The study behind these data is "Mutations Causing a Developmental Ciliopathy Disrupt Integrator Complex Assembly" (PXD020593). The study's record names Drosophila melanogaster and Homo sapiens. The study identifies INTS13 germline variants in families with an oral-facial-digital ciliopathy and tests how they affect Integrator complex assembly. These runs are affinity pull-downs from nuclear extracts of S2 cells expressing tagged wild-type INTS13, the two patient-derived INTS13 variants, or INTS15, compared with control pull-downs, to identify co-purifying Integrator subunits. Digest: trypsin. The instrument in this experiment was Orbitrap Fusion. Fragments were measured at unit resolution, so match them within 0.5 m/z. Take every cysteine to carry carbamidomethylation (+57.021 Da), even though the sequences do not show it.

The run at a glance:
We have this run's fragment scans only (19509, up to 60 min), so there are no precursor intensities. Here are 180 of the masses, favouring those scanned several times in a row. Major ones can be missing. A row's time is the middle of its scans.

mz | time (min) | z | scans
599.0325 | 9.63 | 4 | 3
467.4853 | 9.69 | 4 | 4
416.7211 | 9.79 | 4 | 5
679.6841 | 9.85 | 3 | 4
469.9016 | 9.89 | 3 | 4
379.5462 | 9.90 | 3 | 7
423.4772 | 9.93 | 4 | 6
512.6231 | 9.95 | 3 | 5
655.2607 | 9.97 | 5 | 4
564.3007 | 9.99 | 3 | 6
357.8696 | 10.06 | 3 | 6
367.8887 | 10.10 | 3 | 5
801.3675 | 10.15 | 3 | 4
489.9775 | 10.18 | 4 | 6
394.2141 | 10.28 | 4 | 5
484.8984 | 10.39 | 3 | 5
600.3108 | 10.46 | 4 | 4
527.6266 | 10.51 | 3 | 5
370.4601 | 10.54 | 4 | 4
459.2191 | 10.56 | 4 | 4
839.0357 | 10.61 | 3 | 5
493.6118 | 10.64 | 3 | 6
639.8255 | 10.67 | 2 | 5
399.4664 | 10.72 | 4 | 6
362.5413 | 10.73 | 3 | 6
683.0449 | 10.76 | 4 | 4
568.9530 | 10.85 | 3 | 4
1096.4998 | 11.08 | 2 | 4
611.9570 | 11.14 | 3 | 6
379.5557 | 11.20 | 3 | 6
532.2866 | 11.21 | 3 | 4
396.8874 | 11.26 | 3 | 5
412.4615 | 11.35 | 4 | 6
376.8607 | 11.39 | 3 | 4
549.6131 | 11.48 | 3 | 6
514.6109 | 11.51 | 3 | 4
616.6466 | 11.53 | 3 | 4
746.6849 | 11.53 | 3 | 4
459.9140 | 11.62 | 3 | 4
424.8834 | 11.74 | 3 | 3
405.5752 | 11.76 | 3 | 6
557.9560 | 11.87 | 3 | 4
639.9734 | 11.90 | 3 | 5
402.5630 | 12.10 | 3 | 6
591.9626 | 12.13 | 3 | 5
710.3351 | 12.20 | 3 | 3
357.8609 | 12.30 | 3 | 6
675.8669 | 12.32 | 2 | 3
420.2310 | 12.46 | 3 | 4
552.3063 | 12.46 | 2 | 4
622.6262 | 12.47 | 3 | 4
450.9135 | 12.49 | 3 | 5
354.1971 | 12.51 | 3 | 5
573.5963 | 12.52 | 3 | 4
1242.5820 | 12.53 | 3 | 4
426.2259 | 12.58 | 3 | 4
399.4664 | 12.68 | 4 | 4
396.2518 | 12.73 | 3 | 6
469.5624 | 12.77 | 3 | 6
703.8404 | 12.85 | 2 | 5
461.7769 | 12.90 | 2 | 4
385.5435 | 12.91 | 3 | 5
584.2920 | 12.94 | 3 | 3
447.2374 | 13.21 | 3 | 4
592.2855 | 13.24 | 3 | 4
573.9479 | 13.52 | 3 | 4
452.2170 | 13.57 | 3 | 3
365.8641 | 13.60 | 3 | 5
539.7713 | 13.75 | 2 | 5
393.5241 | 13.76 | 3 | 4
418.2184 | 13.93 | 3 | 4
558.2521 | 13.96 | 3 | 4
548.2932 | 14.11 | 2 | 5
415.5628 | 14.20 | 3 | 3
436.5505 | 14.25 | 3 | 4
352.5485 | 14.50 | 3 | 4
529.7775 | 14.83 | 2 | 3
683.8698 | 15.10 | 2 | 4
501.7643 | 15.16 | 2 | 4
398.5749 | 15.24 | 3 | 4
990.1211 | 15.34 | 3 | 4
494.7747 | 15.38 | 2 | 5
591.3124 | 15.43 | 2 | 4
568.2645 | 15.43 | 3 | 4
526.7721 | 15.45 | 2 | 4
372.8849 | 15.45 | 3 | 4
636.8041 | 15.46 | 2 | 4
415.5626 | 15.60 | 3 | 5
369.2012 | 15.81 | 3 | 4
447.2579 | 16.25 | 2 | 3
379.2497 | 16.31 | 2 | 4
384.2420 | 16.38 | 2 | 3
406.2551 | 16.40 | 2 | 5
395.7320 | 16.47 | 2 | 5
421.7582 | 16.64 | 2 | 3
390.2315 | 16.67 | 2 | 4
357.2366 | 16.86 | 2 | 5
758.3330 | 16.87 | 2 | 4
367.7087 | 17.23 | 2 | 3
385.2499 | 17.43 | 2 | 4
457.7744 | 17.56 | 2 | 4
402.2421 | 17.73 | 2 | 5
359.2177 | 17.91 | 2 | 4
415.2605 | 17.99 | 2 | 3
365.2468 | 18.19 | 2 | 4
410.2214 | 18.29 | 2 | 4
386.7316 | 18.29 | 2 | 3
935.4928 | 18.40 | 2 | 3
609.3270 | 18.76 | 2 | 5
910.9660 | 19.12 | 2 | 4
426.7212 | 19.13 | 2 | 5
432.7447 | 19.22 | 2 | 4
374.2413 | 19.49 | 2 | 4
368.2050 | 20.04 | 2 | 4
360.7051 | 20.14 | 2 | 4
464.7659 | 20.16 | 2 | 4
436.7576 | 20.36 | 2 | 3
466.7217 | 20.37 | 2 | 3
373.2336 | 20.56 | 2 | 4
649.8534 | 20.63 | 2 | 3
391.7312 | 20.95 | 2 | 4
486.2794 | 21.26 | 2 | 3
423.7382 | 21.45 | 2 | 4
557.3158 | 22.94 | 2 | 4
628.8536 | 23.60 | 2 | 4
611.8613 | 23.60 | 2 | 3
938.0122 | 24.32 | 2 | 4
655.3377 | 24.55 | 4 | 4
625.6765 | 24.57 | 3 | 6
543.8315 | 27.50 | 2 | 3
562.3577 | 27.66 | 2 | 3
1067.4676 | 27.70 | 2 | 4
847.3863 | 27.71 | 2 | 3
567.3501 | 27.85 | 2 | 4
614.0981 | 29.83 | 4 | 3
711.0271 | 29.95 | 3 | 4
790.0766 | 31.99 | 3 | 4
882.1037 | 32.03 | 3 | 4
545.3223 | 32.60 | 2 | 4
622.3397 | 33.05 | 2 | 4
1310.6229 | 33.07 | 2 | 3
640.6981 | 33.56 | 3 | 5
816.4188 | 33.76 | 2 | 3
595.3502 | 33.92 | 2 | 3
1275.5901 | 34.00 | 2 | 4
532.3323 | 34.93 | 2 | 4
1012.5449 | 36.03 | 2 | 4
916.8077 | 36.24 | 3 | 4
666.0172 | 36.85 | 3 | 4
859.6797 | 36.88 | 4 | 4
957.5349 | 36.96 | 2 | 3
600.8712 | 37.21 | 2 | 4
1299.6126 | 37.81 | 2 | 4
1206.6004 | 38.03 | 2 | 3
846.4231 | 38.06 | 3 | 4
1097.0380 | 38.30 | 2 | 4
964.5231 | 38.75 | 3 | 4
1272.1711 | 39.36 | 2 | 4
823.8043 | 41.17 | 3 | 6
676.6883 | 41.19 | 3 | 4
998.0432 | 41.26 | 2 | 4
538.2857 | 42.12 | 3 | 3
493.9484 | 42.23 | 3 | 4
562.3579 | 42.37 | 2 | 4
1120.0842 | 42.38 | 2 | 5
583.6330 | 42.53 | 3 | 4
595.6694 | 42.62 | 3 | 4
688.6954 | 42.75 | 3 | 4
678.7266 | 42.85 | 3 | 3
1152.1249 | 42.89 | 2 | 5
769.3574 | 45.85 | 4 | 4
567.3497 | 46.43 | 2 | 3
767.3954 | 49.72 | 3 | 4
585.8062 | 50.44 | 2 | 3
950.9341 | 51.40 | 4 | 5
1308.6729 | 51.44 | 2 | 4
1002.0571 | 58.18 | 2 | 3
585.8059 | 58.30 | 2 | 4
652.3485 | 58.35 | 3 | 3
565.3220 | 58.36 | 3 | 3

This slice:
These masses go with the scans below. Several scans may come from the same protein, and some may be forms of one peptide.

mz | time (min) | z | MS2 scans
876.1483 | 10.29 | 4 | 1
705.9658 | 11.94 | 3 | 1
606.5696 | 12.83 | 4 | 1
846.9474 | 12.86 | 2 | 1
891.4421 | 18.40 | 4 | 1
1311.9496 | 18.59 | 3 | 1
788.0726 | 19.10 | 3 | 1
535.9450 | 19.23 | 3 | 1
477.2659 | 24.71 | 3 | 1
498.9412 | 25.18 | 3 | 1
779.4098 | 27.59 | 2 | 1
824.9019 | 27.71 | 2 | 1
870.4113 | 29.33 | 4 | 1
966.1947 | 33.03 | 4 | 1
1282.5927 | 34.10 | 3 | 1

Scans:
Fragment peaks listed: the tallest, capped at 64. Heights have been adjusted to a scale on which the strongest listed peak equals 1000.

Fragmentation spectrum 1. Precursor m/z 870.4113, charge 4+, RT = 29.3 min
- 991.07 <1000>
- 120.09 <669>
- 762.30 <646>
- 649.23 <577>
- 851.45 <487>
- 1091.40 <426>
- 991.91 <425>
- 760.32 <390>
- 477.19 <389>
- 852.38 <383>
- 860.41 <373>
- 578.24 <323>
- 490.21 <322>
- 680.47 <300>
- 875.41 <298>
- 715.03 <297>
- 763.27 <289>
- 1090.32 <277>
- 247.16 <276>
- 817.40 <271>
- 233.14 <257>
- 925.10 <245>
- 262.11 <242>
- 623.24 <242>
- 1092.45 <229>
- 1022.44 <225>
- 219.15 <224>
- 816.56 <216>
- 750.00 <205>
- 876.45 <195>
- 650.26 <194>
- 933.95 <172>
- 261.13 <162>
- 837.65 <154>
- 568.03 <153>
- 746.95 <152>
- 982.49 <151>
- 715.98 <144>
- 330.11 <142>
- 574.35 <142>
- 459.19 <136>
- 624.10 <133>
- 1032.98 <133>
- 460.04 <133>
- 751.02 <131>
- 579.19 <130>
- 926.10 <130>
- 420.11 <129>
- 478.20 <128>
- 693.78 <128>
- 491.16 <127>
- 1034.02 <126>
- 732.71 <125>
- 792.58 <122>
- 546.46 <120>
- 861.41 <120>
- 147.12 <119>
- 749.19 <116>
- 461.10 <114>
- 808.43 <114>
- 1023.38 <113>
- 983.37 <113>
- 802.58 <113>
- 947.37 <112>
Top hit: no confident match

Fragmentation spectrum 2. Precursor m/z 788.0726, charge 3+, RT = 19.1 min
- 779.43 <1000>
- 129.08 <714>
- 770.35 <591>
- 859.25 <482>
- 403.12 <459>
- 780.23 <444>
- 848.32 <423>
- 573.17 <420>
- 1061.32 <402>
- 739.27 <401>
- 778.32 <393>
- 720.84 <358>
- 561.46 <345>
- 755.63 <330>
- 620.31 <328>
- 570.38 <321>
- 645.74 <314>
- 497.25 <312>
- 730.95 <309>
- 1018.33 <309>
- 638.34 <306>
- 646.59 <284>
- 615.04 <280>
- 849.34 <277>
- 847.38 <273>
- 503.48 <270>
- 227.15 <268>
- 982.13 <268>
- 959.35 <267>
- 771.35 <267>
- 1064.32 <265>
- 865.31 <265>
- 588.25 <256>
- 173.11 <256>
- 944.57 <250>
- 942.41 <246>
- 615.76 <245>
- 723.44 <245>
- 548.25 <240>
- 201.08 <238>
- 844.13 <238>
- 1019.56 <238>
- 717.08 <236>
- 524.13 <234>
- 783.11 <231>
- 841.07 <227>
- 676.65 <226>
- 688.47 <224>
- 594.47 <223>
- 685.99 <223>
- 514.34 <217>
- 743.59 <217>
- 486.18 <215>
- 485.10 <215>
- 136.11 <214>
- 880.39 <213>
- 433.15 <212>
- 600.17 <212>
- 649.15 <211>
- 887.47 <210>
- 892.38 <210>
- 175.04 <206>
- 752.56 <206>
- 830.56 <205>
Top hit: no confident match

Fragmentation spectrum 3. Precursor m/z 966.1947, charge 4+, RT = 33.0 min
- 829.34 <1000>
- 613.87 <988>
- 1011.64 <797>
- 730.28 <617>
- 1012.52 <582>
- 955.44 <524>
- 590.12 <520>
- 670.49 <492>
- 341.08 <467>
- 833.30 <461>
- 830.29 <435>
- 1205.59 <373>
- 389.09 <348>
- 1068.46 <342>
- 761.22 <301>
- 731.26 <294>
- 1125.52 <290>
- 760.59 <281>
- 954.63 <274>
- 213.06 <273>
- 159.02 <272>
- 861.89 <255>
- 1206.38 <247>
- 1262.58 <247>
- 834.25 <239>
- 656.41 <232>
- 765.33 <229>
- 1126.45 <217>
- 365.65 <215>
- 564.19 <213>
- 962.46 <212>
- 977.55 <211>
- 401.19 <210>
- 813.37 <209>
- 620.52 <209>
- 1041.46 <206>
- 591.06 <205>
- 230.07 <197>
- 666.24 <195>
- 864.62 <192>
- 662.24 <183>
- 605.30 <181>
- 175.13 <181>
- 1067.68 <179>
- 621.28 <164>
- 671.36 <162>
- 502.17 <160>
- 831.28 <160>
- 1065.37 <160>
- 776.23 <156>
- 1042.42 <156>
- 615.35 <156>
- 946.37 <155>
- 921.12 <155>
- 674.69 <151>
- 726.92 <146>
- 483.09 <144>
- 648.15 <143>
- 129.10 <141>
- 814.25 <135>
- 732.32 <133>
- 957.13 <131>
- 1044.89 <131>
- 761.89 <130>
Top hit: IM(ox)RPTDVPDQGLLCDLLWSDPDKDTMGWGENDR
Conf.: 0.99
Source protein: Serine/threonine-protein phosphatase alpha-2 isoform (Pp1-87B, P12982, Drosophila melanogaster) (or a close relative)
Peaks accounted for: 829.34 b7; 613.87 b11(2+); 1011.64 y17(2+); 730.28 b6; 590.12 y5; 670.49 b12(2+); 833.30 y7; 830.29 b7 M+1; 1205.59 y20(2+); 389.09 a3; 1068.46 y18(2+); 731.26 b6 M+1; 1125.52 y19(2+); 159.02 immonium W; 861.89 y15(2+); 834.25 y7 M+1; 365.65 b6(2+); 977.55 b17(2+); 1041.46 b9; 591.06 y5 M+1; 864.62 b15(2+); 175.13 y1; 1065.37 y9; 776.23 y6; 1042.42 b9 M+1; 615.35 b5; 921.12 b16(2+); 674.69 y17(3+); 726.92 b13(2+); 1044.89 y27(3+)

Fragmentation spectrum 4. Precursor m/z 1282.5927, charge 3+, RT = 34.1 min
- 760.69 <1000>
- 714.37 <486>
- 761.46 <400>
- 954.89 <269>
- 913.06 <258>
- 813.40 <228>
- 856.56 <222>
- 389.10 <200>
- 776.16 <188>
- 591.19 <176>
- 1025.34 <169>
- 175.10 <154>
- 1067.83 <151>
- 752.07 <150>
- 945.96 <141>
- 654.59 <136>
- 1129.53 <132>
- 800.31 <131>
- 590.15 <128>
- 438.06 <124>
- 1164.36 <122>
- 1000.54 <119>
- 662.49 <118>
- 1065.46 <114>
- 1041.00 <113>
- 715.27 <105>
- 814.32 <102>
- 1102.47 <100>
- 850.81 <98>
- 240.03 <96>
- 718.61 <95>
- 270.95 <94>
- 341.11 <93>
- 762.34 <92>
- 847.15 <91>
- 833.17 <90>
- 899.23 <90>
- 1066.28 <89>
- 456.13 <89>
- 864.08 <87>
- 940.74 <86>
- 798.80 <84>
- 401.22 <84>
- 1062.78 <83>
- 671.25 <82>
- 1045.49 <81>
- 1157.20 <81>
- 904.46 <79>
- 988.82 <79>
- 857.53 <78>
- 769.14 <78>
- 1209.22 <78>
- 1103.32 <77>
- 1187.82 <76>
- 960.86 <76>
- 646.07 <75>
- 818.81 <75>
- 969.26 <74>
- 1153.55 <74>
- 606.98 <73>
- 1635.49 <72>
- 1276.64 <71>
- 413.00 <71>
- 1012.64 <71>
Against scan 3, this peptide measures about 15.99 Da lighter. The peaks in common include scan 3's y1, y5, y6 and y9. Shifted by that mass, divided by the ion's charge: that scan's b6 to 714.37, b7 to 813.40, b9 to 1025.34, b12(2+) to 662.49, b15(2+) to 856.56.
Top hit: IMRPTDVPDQGLLCDLLWSDPDKDTMGWGENDR
Conf.: 0.99
Source protein: Serine/threonine-protein phosphatase alpha-2 isoform (Pp1-87B, P12982, Drosophila melanogaster) (or a close relative)
Peaks accounted for: 760.69 y13(2+); 714.37 b6; 954.89 y16(2+); 913.06 b16(2+); 813.40 b7; 856.56 b15(2+); 776.16 y6; 591.19 y10(2+); 1025.34 b9; 175.10 y1; 1067.83 y18(2+); 945.96 y16-18(2+); 590.15 y5; 662.49 b12(2+); 1065.46 y9; 715.27 b6 M+1; 814.32 b7 M+1; 1066.28 y9 M+1; 798.80 b14(2+); 401.22 b3; 1062.78 b18(2+); 818.81 y14(2+); 1153.55 b10; 1635.49 y14; 1276.64 p-18(3+)

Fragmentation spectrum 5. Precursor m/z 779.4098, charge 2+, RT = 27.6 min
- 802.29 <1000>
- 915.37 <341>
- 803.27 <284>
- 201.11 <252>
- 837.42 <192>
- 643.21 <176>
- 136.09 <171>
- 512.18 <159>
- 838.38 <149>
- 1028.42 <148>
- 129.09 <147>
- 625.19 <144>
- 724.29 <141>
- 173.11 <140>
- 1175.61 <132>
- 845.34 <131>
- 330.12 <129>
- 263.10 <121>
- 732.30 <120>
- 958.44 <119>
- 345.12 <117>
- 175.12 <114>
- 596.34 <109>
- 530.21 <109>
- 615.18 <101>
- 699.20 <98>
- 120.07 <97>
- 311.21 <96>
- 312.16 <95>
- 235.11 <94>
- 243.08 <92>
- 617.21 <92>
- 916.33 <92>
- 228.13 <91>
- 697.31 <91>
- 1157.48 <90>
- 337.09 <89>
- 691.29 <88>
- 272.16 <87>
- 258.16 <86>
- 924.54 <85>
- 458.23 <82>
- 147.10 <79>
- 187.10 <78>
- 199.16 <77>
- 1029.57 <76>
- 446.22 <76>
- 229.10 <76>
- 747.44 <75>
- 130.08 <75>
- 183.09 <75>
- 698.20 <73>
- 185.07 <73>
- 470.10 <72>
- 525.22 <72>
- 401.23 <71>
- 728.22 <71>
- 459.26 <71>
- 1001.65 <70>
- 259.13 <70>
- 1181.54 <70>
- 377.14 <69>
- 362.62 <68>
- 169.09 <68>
Top hit: SLAEELLPTNISDR
Conf.: 0.99
Source protein: Sister chromatid cohesion protein DCC1 (Dmel\CG11788, Q4V3Z5, Drosophila melanogaster)
Peaks accounted for: 802.29 y7; 915.37 y8; 803.27 y7 M+1; 201.11 b2; 643.21 b6; 512.18 b5-18; 1028.42 y9; 625.19 b6-18; 173.11 a2; 175.12 y1; 530.21 b5; 615.18 a6; 916.33 y8 M+1; 1157.48 y10; 272.16 b3; 458.23 y8(2+); 1029.57 y9 M+1; 183.09 b2-18; 401.23 b4; 1181.54 b11; 377.14 y3

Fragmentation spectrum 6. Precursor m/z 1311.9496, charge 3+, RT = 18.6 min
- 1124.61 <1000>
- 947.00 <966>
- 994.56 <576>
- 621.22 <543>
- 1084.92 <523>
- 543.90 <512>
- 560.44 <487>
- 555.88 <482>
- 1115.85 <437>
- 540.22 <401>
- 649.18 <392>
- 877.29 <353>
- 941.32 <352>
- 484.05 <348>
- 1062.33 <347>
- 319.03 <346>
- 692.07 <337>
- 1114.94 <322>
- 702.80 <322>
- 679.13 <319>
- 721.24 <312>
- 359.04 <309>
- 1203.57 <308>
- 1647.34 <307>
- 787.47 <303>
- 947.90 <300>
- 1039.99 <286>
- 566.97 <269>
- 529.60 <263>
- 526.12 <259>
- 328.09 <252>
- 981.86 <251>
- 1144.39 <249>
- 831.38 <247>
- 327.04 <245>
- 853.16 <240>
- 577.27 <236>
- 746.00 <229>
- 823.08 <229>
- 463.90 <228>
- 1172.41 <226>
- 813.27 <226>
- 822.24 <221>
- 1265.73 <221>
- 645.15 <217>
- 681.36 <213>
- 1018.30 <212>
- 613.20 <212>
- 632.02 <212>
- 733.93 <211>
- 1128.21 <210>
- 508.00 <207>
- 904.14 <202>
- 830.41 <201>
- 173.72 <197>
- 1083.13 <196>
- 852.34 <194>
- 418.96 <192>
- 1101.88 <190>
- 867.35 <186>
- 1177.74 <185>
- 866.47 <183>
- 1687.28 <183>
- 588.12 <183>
Top hit: not identified

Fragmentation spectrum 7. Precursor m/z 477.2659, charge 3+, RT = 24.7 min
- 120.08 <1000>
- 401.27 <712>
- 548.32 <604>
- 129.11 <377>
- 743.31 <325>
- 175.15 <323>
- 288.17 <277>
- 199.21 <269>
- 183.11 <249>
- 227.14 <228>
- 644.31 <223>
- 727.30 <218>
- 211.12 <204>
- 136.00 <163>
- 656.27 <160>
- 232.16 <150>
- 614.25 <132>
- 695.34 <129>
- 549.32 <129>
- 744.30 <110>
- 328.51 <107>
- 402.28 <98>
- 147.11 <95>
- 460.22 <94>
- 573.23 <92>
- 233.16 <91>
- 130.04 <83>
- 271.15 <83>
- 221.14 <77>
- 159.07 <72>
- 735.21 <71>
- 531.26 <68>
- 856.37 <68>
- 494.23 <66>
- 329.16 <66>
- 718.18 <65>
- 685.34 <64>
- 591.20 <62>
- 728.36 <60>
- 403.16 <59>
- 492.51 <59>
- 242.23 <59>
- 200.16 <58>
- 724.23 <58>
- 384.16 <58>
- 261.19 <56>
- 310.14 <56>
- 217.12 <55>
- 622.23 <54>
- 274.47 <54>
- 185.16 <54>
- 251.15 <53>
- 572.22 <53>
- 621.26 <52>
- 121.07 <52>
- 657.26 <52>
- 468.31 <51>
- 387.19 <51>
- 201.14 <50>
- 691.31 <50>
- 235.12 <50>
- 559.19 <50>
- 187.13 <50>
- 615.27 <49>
Top hit: IKYSENFFLLR
Conf.: 0.99
Source protein: Serine/threonine-protein phosphatase alpha-2 isoform (Pp1-87B, P12982, Drosophila melanogaster) (or a close relative)
Peaks accounted for: 120.08 immonium F; 401.27 y3; 548.32 y4; 175.15 y1; 288.17 y2; 136.00 immonium Y; 695.34 y5; 549.32 y4 M+1; 402.28 y3 M+1; 271.15 y2-17; 531.26 y4-17; 242.23 b2; 621.26 b5; 387.19 b3-18

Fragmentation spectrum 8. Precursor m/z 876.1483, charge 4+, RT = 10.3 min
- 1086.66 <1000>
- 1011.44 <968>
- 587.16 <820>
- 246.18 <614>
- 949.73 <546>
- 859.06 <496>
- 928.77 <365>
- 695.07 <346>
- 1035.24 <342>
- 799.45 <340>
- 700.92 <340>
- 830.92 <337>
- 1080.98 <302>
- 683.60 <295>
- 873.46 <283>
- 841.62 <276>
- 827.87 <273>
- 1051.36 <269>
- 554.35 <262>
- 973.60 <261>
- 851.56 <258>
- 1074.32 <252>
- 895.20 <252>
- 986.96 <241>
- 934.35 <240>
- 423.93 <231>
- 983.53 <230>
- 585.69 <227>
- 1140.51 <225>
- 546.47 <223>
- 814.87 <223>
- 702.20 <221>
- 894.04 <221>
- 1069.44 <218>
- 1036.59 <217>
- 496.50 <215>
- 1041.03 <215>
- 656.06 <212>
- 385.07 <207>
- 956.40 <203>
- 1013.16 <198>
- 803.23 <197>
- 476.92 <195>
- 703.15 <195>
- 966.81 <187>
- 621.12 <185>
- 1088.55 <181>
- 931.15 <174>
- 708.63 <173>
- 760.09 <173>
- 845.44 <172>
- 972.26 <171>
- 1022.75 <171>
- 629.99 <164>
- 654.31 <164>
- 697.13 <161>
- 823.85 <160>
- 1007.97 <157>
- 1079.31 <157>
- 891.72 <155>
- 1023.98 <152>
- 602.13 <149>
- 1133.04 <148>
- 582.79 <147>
Top hit: SSAHQQPHPHPQQQQQQQINYGDHDPEDAR
Conf.: 0.90
Source protein: non-specific serine/threonine protein kinase (Hipk, A0A6M3Q6U2, Drosophila melanogaster)
Peaks accounted for: 1011.44 y9; 587.16 y5; 246.18 y2 or b3; 859.06 b15(2+); 799.45 y20(3+); 873.46 b8; 554.35 b10(2+); 986.96 b17(2+); 702.20 y6; 845.44 a8

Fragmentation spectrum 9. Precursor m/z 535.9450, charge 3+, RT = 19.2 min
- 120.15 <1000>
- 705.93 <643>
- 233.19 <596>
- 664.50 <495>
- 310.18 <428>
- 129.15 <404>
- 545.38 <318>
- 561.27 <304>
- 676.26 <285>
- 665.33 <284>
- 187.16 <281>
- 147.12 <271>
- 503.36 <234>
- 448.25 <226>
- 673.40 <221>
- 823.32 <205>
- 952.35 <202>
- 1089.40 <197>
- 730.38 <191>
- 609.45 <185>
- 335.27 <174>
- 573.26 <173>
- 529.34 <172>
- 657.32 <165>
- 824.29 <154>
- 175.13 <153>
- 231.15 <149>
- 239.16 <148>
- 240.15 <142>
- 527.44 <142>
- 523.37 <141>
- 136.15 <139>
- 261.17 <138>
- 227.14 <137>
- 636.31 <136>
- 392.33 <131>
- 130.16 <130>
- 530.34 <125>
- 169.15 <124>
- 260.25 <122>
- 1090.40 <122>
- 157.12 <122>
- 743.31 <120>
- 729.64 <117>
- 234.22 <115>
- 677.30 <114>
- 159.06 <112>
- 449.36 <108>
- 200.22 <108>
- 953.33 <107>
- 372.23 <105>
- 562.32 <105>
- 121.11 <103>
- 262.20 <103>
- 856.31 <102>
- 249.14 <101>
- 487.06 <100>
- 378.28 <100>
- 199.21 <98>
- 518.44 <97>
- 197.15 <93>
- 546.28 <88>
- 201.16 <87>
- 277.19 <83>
Top hit: FLQKHEFDLICR
Conf.: 0.99
Source protein: Serine/threonine-protein phosphatase alpha-2 isoform (Pp1-87B, P12982, Drosophila melanogaster) (or a close relative)
Peaks accounted for: 120.15 immonium F; 233.19 a2; 664.50 y10-18(2+); 545.38 y8(2+); 561.27 y4; 676.26 y5; 448.25 y3; 673.40 y10(2+); 823.32 y6; 952.35 y7; 1089.40 y8; 609.45 y9(2+); 175.13 y1; 523.37 b8(2+); 261.17 b2; 636.31 b10(2+) or b5-18; 392.33 b6(2+); 1090.40 y8 M+1; 677.30 y5 M+1; 953.33 y7 M+1; 562.32 y4 M+1

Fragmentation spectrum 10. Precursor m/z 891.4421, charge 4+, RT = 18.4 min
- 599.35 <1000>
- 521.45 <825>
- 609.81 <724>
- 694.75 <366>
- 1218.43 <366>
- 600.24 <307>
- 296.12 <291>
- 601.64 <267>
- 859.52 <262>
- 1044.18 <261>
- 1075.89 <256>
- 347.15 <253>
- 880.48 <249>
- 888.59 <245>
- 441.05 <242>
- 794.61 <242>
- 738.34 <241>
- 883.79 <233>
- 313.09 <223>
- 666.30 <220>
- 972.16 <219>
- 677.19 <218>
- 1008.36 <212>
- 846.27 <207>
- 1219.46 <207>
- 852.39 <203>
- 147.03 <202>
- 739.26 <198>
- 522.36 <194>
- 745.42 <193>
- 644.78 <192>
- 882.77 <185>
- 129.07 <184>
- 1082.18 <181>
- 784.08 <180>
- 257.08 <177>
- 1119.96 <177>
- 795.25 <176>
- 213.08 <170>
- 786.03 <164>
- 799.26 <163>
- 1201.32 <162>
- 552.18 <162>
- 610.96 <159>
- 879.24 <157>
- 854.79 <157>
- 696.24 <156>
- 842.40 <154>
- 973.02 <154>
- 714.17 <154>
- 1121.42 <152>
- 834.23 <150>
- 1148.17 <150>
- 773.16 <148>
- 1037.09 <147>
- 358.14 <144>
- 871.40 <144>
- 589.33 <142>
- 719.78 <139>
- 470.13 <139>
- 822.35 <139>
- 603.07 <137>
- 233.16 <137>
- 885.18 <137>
Top hit: TSPDGPTIKPQPTQQVTPSQQQPFQDQQQAEK
Conf.: 0.90
Source protein: Polycomb group protein Pc (Pc, P26017, Drosophila melanogaster)
Peaks accounted for: 609.81 y10(2+); 1218.43 y10; 347.15 y3; 846.27 y7; 147.03 y1; 129.07 y1-18; 714.17 y6-17; 1121.42 y9; 603.07 y5

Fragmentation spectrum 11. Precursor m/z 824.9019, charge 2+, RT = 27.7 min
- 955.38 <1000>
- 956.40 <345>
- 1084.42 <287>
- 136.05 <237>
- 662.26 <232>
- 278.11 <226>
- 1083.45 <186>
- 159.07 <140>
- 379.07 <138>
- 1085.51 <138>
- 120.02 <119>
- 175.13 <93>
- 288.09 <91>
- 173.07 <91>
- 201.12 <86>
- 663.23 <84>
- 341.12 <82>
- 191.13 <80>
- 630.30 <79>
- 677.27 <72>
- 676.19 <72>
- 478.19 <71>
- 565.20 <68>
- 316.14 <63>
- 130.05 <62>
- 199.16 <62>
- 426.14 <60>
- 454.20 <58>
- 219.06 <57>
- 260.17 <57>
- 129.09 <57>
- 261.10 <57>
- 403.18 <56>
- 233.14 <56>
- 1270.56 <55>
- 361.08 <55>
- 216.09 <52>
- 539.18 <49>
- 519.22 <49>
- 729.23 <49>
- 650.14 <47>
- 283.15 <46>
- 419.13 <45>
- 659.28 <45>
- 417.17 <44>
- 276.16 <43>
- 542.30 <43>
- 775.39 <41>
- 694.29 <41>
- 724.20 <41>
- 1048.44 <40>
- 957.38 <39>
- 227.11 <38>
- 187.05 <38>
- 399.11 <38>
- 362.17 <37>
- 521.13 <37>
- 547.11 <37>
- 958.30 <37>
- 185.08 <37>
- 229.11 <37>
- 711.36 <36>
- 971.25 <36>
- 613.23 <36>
Top hit: YNTWEPEVNILDR
Conf.: 0.99
Source protein: Polycomb group protein Pc (Pc, P26017, Drosophila melanogaster)
Peaks accounted for: 955.38 y8; 956.40 y8 M+1; 1084.42 y9; 278.11 b2; 159.07 immonium W; 379.07 b3; 1085.51 y9 M+1; 175.13 y1; 630.30 y5; 676.19 b5-18; 478.19 y8(2+); 565.20 b4; 260.17 b2-18; 403.18 y3; 1270.56 y10; 361.08 b3-18; 694.29 b5; 547.11 b4-18; 711.36 y6-18; 613.23 y5-17

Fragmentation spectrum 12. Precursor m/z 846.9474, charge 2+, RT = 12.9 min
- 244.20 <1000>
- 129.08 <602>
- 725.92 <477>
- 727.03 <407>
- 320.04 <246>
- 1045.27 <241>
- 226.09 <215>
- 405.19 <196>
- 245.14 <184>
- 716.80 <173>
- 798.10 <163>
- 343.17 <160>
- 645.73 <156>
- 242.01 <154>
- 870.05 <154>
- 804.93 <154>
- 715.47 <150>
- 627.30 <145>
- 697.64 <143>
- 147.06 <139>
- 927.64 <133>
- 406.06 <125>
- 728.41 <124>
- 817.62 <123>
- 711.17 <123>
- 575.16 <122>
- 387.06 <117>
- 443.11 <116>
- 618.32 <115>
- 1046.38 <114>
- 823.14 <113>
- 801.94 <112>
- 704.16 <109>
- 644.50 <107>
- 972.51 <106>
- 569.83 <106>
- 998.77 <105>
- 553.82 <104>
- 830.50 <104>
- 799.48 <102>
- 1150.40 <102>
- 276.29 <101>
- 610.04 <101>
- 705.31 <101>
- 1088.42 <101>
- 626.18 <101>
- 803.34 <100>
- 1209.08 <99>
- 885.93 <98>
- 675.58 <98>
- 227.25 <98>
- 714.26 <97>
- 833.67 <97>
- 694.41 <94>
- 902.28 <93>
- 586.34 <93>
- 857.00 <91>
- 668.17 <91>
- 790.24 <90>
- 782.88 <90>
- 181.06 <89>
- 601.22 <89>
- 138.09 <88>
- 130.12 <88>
Top hit: none found

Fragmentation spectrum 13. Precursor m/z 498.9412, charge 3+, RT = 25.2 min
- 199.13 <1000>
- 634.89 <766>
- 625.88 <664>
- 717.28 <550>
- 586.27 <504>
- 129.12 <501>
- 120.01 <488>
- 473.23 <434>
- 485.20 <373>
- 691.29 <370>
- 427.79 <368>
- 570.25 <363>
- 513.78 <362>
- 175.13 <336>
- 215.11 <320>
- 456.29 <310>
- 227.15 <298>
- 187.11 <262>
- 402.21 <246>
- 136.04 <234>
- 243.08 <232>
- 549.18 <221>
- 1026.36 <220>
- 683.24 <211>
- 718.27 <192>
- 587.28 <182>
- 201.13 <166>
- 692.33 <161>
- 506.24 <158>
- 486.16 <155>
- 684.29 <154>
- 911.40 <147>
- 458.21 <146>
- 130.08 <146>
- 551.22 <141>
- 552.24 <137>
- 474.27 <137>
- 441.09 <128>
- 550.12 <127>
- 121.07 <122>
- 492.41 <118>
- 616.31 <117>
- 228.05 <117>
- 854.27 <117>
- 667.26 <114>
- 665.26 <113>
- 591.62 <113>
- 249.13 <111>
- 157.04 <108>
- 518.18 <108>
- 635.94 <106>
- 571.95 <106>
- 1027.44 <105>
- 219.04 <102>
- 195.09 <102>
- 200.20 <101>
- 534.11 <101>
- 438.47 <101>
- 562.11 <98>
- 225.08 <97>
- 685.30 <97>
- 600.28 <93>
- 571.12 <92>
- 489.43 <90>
Top hit: LLELDGHMLGQIR
Conf.: 0.99
Source protein: Sister chromatid cohesion protein DCC1 (Dmel\CG11788, Q4V3Z5, Drosophila melanogaster)
Peaks accounted for: 199.13 a2; 634.89 y11(2+); 717.28 y6; 586.27 y5; 473.23 y4; 691.29 y12(2+); 427.79 y7(2+); 570.25 y10(2+); 513.78 y9(2+); 175.13 y1; 456.29 y8(2+); 227.15 b2; 1026.36 y9; 718.27 y6 M+1; 587.28 y5 M+1; 911.40 y8; 474.27 y4 M+1; 854.27 y7; 157.04 y1-18; 1027.44 y9 M+1

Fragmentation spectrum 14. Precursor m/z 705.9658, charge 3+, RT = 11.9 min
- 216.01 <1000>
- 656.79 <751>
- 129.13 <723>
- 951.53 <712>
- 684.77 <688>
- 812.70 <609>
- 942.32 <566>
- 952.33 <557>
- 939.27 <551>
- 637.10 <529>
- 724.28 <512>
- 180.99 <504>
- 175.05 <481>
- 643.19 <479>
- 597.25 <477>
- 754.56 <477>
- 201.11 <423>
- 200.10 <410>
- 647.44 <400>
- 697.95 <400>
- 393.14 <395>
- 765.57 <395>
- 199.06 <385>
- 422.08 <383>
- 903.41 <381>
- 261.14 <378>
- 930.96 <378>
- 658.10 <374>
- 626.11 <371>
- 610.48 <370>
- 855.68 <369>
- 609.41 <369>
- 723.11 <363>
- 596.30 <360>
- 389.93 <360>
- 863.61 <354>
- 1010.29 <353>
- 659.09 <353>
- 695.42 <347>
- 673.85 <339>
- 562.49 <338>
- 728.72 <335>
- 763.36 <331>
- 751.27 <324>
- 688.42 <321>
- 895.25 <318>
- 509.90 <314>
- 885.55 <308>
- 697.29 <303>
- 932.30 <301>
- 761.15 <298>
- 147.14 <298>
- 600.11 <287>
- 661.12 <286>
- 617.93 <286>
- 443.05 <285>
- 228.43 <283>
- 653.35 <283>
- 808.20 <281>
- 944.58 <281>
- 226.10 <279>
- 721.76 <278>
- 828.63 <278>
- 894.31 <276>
Top hit: SQNYDTPHYAGSASGSASCR
Conf.: 0.95
Source protein: 7SK snRNA methylphosphate capping enzyme bin3 (bin3, Q7K480, Drosophila melanogaster)
Peaks accounted for: 216.01 b2; 812.70 y16(2+) or b16(2+); 939.27 y10; 637.10 y6; 724.28 y7; 175.05 y1; 422.08 y3; 1010.29 y11; 661.12 b12(2+); 617.93 b11(2+); 894.31 y17(2+)

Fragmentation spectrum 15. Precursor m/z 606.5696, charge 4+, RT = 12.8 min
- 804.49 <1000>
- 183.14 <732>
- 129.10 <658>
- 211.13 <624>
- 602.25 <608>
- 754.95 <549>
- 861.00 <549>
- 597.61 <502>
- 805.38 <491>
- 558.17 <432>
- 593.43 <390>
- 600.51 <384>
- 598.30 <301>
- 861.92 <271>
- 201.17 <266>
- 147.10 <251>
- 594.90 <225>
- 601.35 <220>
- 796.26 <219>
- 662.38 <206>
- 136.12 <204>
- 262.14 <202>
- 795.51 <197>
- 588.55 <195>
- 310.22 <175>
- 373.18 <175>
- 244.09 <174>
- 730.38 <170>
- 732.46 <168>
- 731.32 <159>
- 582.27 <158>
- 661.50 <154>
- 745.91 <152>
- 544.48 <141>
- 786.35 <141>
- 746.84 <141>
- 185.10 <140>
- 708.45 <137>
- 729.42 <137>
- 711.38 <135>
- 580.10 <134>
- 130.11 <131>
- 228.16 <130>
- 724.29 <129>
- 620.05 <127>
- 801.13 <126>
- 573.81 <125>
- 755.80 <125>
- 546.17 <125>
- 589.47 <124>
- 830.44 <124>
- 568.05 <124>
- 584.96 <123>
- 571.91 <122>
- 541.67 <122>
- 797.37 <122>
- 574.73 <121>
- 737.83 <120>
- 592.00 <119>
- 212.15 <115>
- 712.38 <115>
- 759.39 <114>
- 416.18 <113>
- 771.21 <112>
Top hit: EVEKKPVAEVEPEETEVKPEK
Conf.: 0.99
Source protein: Something that sticks like glue, isoform A (snama, Q9XZ21, Drosophila melanogaster)
Peaks accounted for: 129.10 y1-18; 211.13 b2-18; 602.25 p-18(4+); 593.43 y10(2+); 600.51 y5; 201.17 a2; 147.10 y1; 373.18 y3; 729.42 y6; 711.38 b6 or y6-18; 620.05 b11(2+); 830.44 y7

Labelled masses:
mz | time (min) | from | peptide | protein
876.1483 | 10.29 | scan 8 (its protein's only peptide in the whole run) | SSAHQQPHPHPQQQQQQQINYGDHDPEDAR | Hipk (rests on one peptide)
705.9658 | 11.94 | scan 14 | SQNYDTPHYAGSASGSASCR | bin3
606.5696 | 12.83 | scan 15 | EVEKKPVAEVEPEETEVKPEK | snama
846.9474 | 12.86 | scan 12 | no label | -
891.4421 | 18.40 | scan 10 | TSPDGPTIKPQPTQQVTPSQQQPFQDQQQAEK | Pc
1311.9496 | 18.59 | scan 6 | no label | -
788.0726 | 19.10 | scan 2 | no label | -
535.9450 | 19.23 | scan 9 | FLQKHEFDLICR | Pp1-87B (or a close relative)
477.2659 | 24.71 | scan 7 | IKYSENFFLLR | Pp1-87B (or a close relative)
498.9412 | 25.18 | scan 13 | LLELDGHMLGQIR | Sister chromatid cohesion protein DCC1 (Q4V3Z5)
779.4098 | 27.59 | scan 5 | SLAEELLPTNISDR | Sister chromatid cohesion protein DCC1 (Q4V3Z5)
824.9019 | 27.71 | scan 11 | YNTWEPEVNILDR | Pc
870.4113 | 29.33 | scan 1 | no label | -
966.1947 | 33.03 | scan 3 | IM(ox)RPTDVPDQGLLCDLLWSDPDKDTMGWGENDR | Pp1-87B (or a close relative)
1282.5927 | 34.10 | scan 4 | IMRPTDVPDQGLLCDLLWSDPDKDTMGWGENDR | Pp1-87B (or a close relative)

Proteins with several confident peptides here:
- Scans 3, 4, 7 and 9: 3 peptides of Serine/threonine-protein phosphatase alpha-2 isoform (Pp1-87B, P12982, Drosophila melanogaster). These scans cover residues 110-120, 187-219 and 233-244 of its 302 residues. Each could also come from a close relative.
- Scans 5 and 13: 2 peptides of Sister chromatid cohesion protein DCC1 (Dmel\CG11788, Q4V3Z5, Drosophila melanogaster). These scans cover residues 56-68 and 359-372 of its 425 residues.
- Scans 10 and 11: 2 peptides of Polycomb group protein Pc (Pc, P26017, Drosophila melanogaster). These scans cover residues 54-66 and 227-258 of its 390 residues.